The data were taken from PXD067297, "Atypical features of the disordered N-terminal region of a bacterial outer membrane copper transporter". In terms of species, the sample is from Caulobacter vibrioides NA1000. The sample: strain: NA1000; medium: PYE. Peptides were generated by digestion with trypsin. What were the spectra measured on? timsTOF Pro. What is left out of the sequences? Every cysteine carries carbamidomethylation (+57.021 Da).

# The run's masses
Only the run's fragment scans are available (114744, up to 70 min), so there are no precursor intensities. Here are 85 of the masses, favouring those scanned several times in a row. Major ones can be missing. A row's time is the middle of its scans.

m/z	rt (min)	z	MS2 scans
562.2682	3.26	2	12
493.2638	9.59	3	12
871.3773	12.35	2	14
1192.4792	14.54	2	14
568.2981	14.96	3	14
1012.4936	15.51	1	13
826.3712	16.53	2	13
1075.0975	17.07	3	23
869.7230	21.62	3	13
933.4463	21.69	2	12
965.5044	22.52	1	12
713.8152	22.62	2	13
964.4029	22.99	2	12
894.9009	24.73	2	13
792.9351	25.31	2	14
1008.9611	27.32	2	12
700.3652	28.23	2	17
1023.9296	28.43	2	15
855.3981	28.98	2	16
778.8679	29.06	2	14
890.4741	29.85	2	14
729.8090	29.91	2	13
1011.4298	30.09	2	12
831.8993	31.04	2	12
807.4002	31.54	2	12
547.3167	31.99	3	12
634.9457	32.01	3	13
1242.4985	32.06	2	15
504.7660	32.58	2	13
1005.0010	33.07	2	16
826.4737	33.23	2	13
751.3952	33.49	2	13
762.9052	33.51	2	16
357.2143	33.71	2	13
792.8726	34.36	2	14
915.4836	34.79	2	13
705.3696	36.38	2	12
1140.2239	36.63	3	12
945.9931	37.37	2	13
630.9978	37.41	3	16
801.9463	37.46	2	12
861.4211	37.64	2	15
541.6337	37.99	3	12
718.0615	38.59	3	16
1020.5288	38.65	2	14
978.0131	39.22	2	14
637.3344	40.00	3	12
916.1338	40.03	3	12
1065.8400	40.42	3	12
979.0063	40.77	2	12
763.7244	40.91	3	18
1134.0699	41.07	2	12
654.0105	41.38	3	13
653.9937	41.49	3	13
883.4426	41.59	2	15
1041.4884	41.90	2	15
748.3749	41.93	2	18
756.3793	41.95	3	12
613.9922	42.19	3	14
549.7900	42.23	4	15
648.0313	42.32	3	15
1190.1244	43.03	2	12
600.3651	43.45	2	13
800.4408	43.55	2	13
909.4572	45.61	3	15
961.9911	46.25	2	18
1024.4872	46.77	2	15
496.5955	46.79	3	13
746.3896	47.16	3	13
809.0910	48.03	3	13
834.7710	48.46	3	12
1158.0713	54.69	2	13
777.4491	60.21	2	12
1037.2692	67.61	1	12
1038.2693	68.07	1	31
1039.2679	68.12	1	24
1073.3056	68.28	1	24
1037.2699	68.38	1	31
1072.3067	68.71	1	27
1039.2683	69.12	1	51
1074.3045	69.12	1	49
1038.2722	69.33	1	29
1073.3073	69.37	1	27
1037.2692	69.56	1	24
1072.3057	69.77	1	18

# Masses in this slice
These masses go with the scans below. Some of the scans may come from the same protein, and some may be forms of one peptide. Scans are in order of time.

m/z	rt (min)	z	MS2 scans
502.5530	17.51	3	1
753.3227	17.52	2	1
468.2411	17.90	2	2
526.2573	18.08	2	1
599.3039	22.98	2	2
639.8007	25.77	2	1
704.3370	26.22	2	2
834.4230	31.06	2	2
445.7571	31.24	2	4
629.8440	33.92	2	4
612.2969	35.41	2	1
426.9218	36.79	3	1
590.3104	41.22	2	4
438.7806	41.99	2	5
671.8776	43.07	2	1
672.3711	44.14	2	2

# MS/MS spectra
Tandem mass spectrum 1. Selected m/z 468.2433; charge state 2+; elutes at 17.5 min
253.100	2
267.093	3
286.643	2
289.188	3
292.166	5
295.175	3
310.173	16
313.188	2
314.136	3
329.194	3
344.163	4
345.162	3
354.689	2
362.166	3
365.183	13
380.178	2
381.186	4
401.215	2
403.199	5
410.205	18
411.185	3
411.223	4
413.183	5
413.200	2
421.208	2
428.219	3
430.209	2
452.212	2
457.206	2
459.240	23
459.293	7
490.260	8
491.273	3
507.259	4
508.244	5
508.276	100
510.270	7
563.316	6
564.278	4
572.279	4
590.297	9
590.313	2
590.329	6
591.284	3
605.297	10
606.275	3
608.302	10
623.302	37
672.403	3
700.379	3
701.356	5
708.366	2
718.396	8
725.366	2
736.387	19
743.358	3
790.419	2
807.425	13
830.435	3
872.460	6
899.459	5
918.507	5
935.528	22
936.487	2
Sequence: QALDPTYK [99%]
Protein: Tat pathway signal sequence domain protein (CCNA_01424, A0A0H3C6H8)
What each peak is: y2 +YK at 310.173, y3 +T at 411.223, y4 +P at 508.276, y5 +D at 623.302, y6 +L at 736.387, y7 +A at 807.425, b3 +QAL at 313.188, b4 +D at 428.219, y2-H2O at 292.166, y4-H2O at 490.260, y5-H2O at 605.297, y5-NH3 at 606.275, b3-H2O at 295.175, b4-H2O at 410.205, b4-NH3 at 411.185, b5-H2O at 507.259, b5-NH3 at 508.244, b6-H2O at 608.302, parent-H2O^2 at 459.240, internal DPT at 314.136

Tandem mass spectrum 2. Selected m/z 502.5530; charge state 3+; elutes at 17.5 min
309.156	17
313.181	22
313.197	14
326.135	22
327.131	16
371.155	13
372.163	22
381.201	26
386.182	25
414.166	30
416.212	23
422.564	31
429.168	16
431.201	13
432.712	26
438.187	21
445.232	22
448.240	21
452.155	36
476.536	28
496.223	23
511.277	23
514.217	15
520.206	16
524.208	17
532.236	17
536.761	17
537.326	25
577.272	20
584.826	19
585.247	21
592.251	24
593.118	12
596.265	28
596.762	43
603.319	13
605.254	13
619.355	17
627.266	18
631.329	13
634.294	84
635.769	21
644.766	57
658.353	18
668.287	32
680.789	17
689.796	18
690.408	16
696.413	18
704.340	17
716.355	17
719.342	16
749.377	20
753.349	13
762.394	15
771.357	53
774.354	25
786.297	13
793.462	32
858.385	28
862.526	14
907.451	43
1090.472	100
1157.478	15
Sequence: GAADTTMSHGESWR [90%]
Protein: AlphaE superfamily protein (CCNA_01673, A0A0H3C9Z8)
What each peak is: y4 at 577.272, y5 +G at 634.294, y6 +H at 771.357, y6^2 at 386.182, y7 +S at 858.385, y9 +TM at 1090.472, y10^2 +T at 596.265, y3-NH3 at 431.201, y6-H2O at 753.349, y11-H2O^2 at 644.766, y12-NH3^2 at 680.789

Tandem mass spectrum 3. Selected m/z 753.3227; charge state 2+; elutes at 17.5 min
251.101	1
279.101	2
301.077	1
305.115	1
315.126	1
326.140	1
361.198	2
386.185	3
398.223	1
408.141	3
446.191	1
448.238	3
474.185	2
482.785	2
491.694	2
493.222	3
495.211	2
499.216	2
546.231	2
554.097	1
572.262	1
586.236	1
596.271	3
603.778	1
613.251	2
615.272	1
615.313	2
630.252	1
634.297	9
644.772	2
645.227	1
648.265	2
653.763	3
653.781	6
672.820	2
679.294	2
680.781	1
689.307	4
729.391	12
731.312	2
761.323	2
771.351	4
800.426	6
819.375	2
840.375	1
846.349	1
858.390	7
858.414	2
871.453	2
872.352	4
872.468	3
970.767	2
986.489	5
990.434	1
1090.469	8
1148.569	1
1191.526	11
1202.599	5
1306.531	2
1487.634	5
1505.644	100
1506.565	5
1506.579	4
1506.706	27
The same neutral mass as scan 2, at another charge and at about the same time. Recurring here: that scan's y5, y6, y7, y9 and y10^2.
Sequence: GAADTTMSHGESWR [99%]
Protein: AlphaE superfamily protein (CCNA_01673, A0A0H3C9Z8)
What each peak is: y2 +WR at 361.198, y3 +S at 448.238, y5 +GE at 634.297, y6 +H at 771.351, y7 +S at 858.390, y8^2 +M at 495.211, y9 +T at 1090.469, y10 +T at 1191.526, y10^2 at 596.271, y11 +D at 1306.531, y11^2 at 653.781, y12^2 +A at 689.307, b4 at 315.126, b7 +TTM at 648.265, b9 +SH at 872.352, y7-H2O at 840.375, y11-H2O^2 at 644.772, y12-NH3^2 at 680.781, b6-H2O at 499.216, b7-H2O at 630.252, parent at 1505.644

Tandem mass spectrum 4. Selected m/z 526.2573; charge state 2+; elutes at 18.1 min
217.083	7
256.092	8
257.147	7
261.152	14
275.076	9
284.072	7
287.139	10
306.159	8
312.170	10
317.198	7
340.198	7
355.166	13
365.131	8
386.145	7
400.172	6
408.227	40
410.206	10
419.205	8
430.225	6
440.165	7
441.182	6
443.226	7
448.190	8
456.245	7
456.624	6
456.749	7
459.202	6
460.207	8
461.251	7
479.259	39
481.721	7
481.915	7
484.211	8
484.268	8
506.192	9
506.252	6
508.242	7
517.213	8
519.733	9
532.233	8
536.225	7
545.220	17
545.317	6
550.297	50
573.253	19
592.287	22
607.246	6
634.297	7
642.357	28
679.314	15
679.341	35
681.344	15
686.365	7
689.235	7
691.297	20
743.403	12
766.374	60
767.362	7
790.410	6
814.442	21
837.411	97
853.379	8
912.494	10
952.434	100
Sequence: VDASEAAFNK [99%]
Protein: Beta-lactamase, type II (CCNA_02223, A0A0H3C8I8)
What each peak is: y2 +NK at 261.152, y3 +F at 408.227, y4 +A at 479.259, y5 +A at 550.297, y6 +E at 679.341, y7 +S at 766.374, y8 +A at 837.411, y8^2 at 419.205, y9 +D at 952.434, b6 at 573.253, y4-H2O at 461.251, y8-H2O^2 at 410.206, b4-H2O at 355.166, b5-H2O at 484.211, internal SE at 217.083

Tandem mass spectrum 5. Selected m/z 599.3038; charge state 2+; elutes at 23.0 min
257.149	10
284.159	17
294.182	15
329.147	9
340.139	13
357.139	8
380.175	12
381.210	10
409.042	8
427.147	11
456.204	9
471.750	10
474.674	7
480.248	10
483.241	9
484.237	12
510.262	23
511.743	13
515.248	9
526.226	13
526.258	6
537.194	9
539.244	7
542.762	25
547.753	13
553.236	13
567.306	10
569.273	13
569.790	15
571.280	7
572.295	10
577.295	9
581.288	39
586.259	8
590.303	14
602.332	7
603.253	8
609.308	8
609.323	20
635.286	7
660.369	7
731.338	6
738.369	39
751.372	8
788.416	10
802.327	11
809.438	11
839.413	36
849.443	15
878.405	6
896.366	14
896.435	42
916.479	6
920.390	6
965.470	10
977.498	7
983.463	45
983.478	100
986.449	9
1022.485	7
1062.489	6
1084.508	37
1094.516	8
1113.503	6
Sequence: LTSGTEVESFK [99%]
Protein: Tat pathway signal sequence domain protein (CCNA_01424, A0A0H3C6H8)
What each peak is: y2 +FK at 294.182, y3 +S at 381.210, y4 +E at 510.262, y5 +V at 609.323, y6 +E at 738.369, y7 +T at 839.413, y8 +G at 896.435, y9 +S at 983.463, y10 +T at 1084.508, y10^2 at 542.762, y9-H2O at 965.470, y9-H2O^2 at 483.241, b3-H2O at 284.159, b6-H2O at 571.280, parent-H2O^2 at 590.303

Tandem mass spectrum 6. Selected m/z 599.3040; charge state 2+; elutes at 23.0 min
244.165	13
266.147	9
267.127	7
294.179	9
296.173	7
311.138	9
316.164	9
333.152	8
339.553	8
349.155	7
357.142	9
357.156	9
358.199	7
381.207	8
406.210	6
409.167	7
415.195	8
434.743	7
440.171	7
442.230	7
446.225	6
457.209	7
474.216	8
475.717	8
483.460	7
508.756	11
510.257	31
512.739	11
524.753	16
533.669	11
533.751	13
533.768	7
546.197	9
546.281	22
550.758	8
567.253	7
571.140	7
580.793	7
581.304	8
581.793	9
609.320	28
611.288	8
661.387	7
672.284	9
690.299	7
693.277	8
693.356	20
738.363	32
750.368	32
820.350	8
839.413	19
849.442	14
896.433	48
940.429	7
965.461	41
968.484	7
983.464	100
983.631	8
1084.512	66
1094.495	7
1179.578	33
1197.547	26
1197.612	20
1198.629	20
The same precursor as scan 5 and at about the same time. Recurring here: that scan's y3, y4, y5, y6, y7, y8, y9 and y10.
Sequence: LTSGTEVESFK [99%]
Protein: Tat pathway signal sequence domain protein (CCNA_01424, A0A0H3C6H8)
What each peak is: y2 +FK at 294.179, y3 +S at 381.207, y4 +E at 510.257, y5 +V at 609.320, y6 +E at 738.363, y7 +T at 839.413, y8 +G at 896.433, y9 +S at 983.464, y10 +T at 1084.512, y9-H2O at 965.461, y10-H2O^2 at 533.751, b5-H2O at 442.230

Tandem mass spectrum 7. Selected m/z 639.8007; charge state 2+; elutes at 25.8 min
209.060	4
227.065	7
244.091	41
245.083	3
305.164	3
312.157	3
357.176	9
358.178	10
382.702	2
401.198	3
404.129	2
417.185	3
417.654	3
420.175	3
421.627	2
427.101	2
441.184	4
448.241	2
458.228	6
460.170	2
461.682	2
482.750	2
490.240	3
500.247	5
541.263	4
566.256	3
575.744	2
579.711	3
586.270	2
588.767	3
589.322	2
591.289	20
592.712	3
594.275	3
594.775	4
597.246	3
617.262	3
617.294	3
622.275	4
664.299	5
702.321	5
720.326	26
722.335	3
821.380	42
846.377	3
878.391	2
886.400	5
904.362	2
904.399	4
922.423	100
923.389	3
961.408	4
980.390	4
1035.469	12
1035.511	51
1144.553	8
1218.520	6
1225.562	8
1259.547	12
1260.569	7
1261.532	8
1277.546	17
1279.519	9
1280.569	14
Sequence: DQITTETWER [99%]
Protein: AlphaE superfamily protein (CCNA_01673, A0A0H3C9Z8)
What each peak is: y3 +WER at 490.240, y4 +T at 591.289, y5 +E at 720.326, y6 +T at 821.380, y7 +T at 922.423, y8 +I at 1035.511, b2 +DQ at 244.091, b3 +I at 357.176, b4 +T at 458.228, y5-H2O at 702.321, b2-NH3 at 227.065, b5-H2O at 541.263

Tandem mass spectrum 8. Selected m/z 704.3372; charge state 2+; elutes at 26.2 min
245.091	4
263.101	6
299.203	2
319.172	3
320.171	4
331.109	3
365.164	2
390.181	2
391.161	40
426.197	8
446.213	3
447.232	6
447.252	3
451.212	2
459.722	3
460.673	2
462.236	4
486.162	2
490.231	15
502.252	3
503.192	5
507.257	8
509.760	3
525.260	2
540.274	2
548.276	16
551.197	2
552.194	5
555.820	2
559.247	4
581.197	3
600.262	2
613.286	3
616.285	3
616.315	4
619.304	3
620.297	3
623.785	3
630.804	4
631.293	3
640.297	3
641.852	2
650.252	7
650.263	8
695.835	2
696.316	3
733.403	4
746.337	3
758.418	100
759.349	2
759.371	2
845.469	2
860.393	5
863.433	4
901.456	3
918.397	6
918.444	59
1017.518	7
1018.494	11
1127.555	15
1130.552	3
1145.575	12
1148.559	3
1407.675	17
Sequence: FDQVCPLTQGSR [99%]
Protein: Proline iminopeptidase (CCNA_01567, A0A0H3C8E6)
What each peak is: y3 +GSR at 319.172, y4 +Q at 447.232, y5 +T at 548.276, y7 +PL at 758.418, y8 +C at 918.444, y8^2 at 459.722, y9 +V at 1017.518, y10 +Q at 1145.575, y11^2 +D at 630.804, b2 +FD at 263.101, b3 +Q at 391.161, b4 +V at 490.231, b5 +C at 650.263, b7 +PL at 860.393, y8-NH3^2 at 451.212, y10-H2O at 1127.555, b2-H2O at 245.091, a4 at 462.236, parent-NH3^2 at 695.835, parent at 1407.675, internal DQVC at 503.192

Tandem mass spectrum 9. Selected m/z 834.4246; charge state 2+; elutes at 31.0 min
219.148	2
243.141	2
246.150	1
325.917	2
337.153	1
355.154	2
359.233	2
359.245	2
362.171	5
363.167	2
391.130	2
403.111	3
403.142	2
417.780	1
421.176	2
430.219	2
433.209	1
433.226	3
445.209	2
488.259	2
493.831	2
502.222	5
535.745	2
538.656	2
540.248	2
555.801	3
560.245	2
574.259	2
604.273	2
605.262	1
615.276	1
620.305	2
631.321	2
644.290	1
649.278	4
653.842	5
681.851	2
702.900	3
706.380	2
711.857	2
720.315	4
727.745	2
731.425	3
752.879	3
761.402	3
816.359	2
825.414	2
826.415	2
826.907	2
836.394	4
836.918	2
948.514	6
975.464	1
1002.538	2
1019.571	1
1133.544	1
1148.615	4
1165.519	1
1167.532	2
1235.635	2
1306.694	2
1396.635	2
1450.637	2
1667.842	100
Sequence: FVDASEAAFNKELAR [99%]
Protein: Beta-lactamase, type II (CCNA_02223, A0A0H3C8I8)
What each peak is: y3 +LAR at 359.245, y8 at 948.514, y9 +A at 1019.571, y10 +E at 1148.615, y11 +S at 1235.635, y12 +A at 1306.694, y12^2 at 653.842, b3 +FVD at 362.171, b4 +A at 433.209, b6 +SE at 649.278, b7 +A at 720.315, b13^2 at 711.857, y9-NH3 at 1002.538, b5-H2O at 502.222, a2 at 219.148, parent-H2O^2 at 825.414, parent at 1667.842

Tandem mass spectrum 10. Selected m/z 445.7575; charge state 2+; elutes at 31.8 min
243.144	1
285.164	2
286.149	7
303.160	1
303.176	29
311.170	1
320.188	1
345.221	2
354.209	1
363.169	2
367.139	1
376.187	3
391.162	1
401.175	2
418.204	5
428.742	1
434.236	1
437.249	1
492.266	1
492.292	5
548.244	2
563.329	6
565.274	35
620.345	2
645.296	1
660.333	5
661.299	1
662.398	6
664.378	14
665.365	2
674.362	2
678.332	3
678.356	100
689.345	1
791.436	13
Sequence: VILFDQR [99%]
Protein: Proline iminopeptidase (CCNA_01567, A0A0H3C8E6)
What each peak is: y2 +QR at 303.176, y3 +D at 418.204, y4 +F at 565.274, y5 +L at 678.356, y6 +I at 791.436, y2-H2O at 285.164, y2-NH3 at 286.149, y3-NH3 at 401.175, y4-NH3 at 548.244, parent-NH3^2 at 437.249, internal LFD at 376.187, internal FDQ at 391.162

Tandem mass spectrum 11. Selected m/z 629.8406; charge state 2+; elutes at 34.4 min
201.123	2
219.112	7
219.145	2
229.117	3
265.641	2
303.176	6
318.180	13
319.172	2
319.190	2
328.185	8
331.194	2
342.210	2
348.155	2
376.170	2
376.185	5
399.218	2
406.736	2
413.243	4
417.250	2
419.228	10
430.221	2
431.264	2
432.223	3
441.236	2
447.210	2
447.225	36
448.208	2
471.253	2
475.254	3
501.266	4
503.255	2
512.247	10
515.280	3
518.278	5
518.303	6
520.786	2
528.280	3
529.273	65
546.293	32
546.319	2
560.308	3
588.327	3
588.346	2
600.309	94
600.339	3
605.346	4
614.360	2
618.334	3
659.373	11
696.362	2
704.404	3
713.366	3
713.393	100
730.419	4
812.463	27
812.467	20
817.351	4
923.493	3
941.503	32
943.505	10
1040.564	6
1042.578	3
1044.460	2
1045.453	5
Sequence: AFVEVIAPEQR [99%]
Protein: Proline iminopeptidase (CCNA_01567, A0A0H3C8E6)
What each peak is: y2 +QR at 303.176, y3 +E at 432.223, y4 +P at 529.273, y5 +A at 600.309, y6 +I at 713.393, y7 +V at 812.463, y7^2 at 406.736, y8 +E at 941.503, y8^2 at 471.253, y9 +V at 1040.564, y9^2 at 520.786, b2 +AF at 219.112, b3 +V at 318.180, b4 +E at 447.225, b5 +V at 546.293, b6 +I at 659.373, b7 +A at 730.419, y4-NH3 at 512.247, y6-NH3 at 696.362, y8-H2O at 923.493, b5-H2O at 528.280, a4 at 419.228, internal VE-CO at 201.123, internal VE at 229.117, internal VEV at 328.185, internal FVE at 376.185, internal FVEV at 475.254

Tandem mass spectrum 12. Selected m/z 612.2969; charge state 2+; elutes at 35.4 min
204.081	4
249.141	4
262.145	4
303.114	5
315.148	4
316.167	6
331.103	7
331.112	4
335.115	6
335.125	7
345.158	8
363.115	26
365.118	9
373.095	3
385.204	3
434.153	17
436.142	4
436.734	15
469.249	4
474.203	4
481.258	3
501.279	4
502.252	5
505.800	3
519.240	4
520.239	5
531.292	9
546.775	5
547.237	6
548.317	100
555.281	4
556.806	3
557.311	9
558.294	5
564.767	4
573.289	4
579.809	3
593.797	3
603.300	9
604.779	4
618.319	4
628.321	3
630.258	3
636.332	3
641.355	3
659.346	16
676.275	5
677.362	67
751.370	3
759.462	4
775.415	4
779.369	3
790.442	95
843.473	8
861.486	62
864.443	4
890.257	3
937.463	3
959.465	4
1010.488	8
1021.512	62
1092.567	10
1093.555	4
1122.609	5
Sequence: MACALEPYLR [99%]
Protein: AlphaE superfamily protein (CCNA_01673, A0A0H3C9Z8)
What each peak is: y4 at 548.317, y5 +E at 677.362, y6 +L at 790.442, y7 +A at 861.486, y8 +C at 1021.512, y9^2 +A at 546.775, b3 +MAC at 363.115, b4 +A at 434.153, b5 +L at 547.237, b6 +E at 676.275, y4-NH3 at 531.292, y5-H2O at 659.346, y7-H2O at 843.473, y8-H2O^2 at 502.252, a3 at 335.125, a5 at 519.240, parent-H2O^2 at 603.300, internal ACA at 303.114, internal CAL at 345.158, internal CALE at 474.203

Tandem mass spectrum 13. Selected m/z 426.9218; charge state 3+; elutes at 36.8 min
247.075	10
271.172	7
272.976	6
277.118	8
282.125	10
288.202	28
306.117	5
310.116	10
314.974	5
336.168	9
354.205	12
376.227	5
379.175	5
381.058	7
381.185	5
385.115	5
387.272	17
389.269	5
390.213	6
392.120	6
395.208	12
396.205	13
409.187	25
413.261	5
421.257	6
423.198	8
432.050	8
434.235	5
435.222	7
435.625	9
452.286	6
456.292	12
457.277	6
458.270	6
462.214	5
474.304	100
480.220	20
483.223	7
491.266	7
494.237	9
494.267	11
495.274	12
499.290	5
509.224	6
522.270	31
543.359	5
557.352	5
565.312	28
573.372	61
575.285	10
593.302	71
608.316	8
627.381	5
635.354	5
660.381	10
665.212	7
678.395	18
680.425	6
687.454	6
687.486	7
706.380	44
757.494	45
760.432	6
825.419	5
Sequence: LGDHVALVSVLR [99%]
Protein: AlphaE superfamily protein (CCNA_01673, A0A0H3C9Z8)
What each peak is: y2 +LR at 288.202, y3 +V at 387.272, y4 +S at 474.304, y5 +V at 573.372, y7 +AL at 757.494, b4 at 423.198, b5 +V at 522.270, b6 +A at 593.302, b7 +L at 706.380, y2-NH3 at 271.172, y4-H2O at 456.292, y4-NH3 at 457.277, b6-H2O at 575.285, a6 at 565.312, a7 at 678.395, internal GDH at 310.116, internal HVAL at 421.257

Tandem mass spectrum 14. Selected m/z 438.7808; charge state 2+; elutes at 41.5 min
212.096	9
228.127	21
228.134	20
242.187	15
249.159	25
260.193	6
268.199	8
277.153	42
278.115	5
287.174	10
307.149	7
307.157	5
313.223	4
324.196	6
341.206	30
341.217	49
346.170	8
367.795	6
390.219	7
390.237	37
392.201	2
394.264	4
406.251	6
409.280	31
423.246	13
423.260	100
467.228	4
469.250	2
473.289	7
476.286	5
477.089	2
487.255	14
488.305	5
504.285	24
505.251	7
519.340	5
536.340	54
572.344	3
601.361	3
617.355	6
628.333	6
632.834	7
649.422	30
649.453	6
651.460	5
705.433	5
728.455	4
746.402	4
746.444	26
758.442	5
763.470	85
Sequence: LNLLYLK [98%]
Protein: AlphaE superfamily protein (CCNA_01673, A0A0H3C9Z8)
What each peak is: y2 +LK at 260.193, y3 +Y at 423.260, y4 +L at 536.340, y5 +L at 649.422, y6 +N at 763.470, b2 +LN at 228.134, b3 +L at 341.217, b5 +LY at 617.355, y2-H2O at 242.187, y6-NH3 at 746.444, b3-NH3 at 324.196, a3 at 313.223, internal LY-CO at 249.159, internal LY at 277.153, internal LLY at 390.237

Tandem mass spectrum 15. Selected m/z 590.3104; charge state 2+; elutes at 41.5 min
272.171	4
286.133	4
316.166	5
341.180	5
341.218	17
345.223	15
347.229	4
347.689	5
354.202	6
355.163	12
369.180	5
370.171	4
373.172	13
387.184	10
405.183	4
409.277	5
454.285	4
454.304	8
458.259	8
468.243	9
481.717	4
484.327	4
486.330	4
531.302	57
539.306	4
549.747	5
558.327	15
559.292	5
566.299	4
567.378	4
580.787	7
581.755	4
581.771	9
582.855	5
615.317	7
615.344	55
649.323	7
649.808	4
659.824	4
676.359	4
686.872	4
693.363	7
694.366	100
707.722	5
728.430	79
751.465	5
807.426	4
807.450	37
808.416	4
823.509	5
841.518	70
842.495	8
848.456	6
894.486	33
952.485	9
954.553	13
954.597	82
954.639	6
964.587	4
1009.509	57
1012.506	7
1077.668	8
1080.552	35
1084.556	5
Sequence: VADSLYWLGR [99%]
Protein: AlphaE superfamily protein (CCNA_01673, A0A0H3C9Z8)
What each peak is: y3 +LGR at 345.223, y4 +W at 531.302, y5 +Y at 694.366, y5^2 at 347.689, y6 +L at 807.450, y7 +S at 894.486, y8 +D at 1009.509, y9 +A at 1080.552, b4 at 373.172, b6 +LY at 649.323, b4-H2O at 355.163, b5-H2O at 468.243

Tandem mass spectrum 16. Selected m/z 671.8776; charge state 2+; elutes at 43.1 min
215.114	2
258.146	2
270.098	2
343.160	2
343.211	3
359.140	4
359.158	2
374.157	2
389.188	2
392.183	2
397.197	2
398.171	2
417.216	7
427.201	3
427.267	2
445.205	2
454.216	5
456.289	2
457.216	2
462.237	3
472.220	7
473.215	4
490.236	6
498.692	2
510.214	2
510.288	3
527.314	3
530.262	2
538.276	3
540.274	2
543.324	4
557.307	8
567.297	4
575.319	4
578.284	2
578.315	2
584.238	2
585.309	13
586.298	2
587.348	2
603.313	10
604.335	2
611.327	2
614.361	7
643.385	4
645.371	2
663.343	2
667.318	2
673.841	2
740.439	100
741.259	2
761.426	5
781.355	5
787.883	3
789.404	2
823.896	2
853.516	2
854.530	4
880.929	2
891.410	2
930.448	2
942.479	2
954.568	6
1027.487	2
Sequence: LGSMTIPIIANGR [99%]
Protein: Tat pathway signal sequence domain protein (CCNA_01424, A0A0H3C6H8)
What each peak is: y4 at 417.216, y6 +II at 643.385, y7 +P at 740.439, y8 +I at 853.516, y8^2 at 427.267, y9 +T at 954.568, b3 +LGS at 258.146, b4 +M at 389.188, b5 +T at 490.236, b6 +I at 603.313, y2-NH3 at 215.114, y11-NH3^2 at 578.315, b5-H2O at 472.220, b6-H2O at 585.309, a5 at 462.237, a6 at 575.319

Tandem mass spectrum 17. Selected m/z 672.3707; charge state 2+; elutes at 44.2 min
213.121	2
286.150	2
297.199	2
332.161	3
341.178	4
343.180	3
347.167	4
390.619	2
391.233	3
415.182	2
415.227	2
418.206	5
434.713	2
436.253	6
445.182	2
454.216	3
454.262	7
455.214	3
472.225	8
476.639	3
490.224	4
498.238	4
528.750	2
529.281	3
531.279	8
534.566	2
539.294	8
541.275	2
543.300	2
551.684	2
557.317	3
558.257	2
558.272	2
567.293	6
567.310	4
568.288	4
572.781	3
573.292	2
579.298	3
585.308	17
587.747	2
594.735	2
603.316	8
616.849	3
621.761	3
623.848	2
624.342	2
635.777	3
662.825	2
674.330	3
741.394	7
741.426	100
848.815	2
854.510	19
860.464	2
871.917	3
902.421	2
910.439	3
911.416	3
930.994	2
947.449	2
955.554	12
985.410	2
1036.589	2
Relative to scan 16, the neutral mass is about 0.99 Da heavier. Recurring here: that scan's b6. Shifted by that mass: scan 16's y4 to 418.206, y7 to 741.426, y8 to 854.510, y9 to 955.554.
Sequence: LGSMTIPIIAN(deam)GR [95%]
Protein: Tat pathway signal sequence domain protein (CCNA_01424, A0A0H3C6H8)
What each peak is: y3 +N(deam)GR at 347.167, y4 +A at 418.206, y7 +PII at 741.426, y8 +I at 854.510, y9 +T at 955.554, b6 at 603.316, b5-H2O at 472.225, b6-H2O at 585.308, internal PIIAN(deam)G at 567.310

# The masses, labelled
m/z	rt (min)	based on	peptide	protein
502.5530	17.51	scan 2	GAADTTMSHGESWR	AlphaE superfamily protein (A0A0H3C9Z8)
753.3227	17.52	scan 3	GAADTTMSHGESWR	AlphaE superfamily protein (A0A0H3C9Z8)
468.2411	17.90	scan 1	QALDPTYK	Tat pathway signal sequence domain protein (A0A0H3C6H8)
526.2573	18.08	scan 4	VDASEAAFNK	Beta-lactamase, type II (A0A0H3C8I8)
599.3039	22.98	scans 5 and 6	LTSGTEVESFK	Tat pathway signal sequence domain protein (A0A0H3C6H8)
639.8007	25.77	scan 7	DQITTETWER	AlphaE superfamily protein (A0A0H3C9Z8)
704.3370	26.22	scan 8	FDQVCPLTQGSR	Proline iminopeptidase (A0A0H3C8E6)
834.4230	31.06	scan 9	FVDASEAAFNKELAR	Beta-lactamase, type II (A0A0H3C8I8)
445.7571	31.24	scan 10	VILFDQR	Proline iminopeptidase (A0A0H3C8E6)
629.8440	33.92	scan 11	AFVEVIAPEQR	Proline iminopeptidase (A0A0H3C8E6)
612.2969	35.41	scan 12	MACALEPYLR	AlphaE superfamily protein (A0A0H3C9Z8)
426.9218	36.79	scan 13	LGDHVALVSVLR	AlphaE superfamily protein (A0A0H3C9Z8)
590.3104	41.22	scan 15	VADSLYWLGR	AlphaE superfamily protein (A0A0H3C9Z8)
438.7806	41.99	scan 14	LNLLYLK	AlphaE superfamily protein (A0A0H3C9Z8)
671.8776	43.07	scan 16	LGSMTIPIIANGR	Tat pathway signal sequence domain protein (A0A0H3C6H8)
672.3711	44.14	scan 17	LGSMTIPIIAN(deam)GR	Tat pathway signal sequence domain protein (A0A0H3C6H8)

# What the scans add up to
- Scans 1, 5, 6, 16 and 17: 3 peptides of Tat pathway signal sequence domain protein (CCNA_01424, A0A0H3C6H8). These scans cover residues 39-59 and 72-82 of its 164 residues.
- Scans 2, 3, 7, 12, 13, 14 and 15: 6 peptides of AlphaE superfamily protein (CCNA_01673, A0A0H3C9Z8). These scans cover residues 6-15, 96-112, 142-155 and 186-207 of its 315 residues.
- Scans 4 and 9: 2 peptides of Beta-lactamase, type II (CCNA_02223, A0A0H3C8I8). These scans cover residues 267-281 of its 289 residues.
- Scans 8, 10 and 11: 3 peptides of Proline iminopeptidase (CCNA_01567, A0A0H3C8E6). These scans cover residues 78-84, 199-209 and 307-318 of its 361 residues.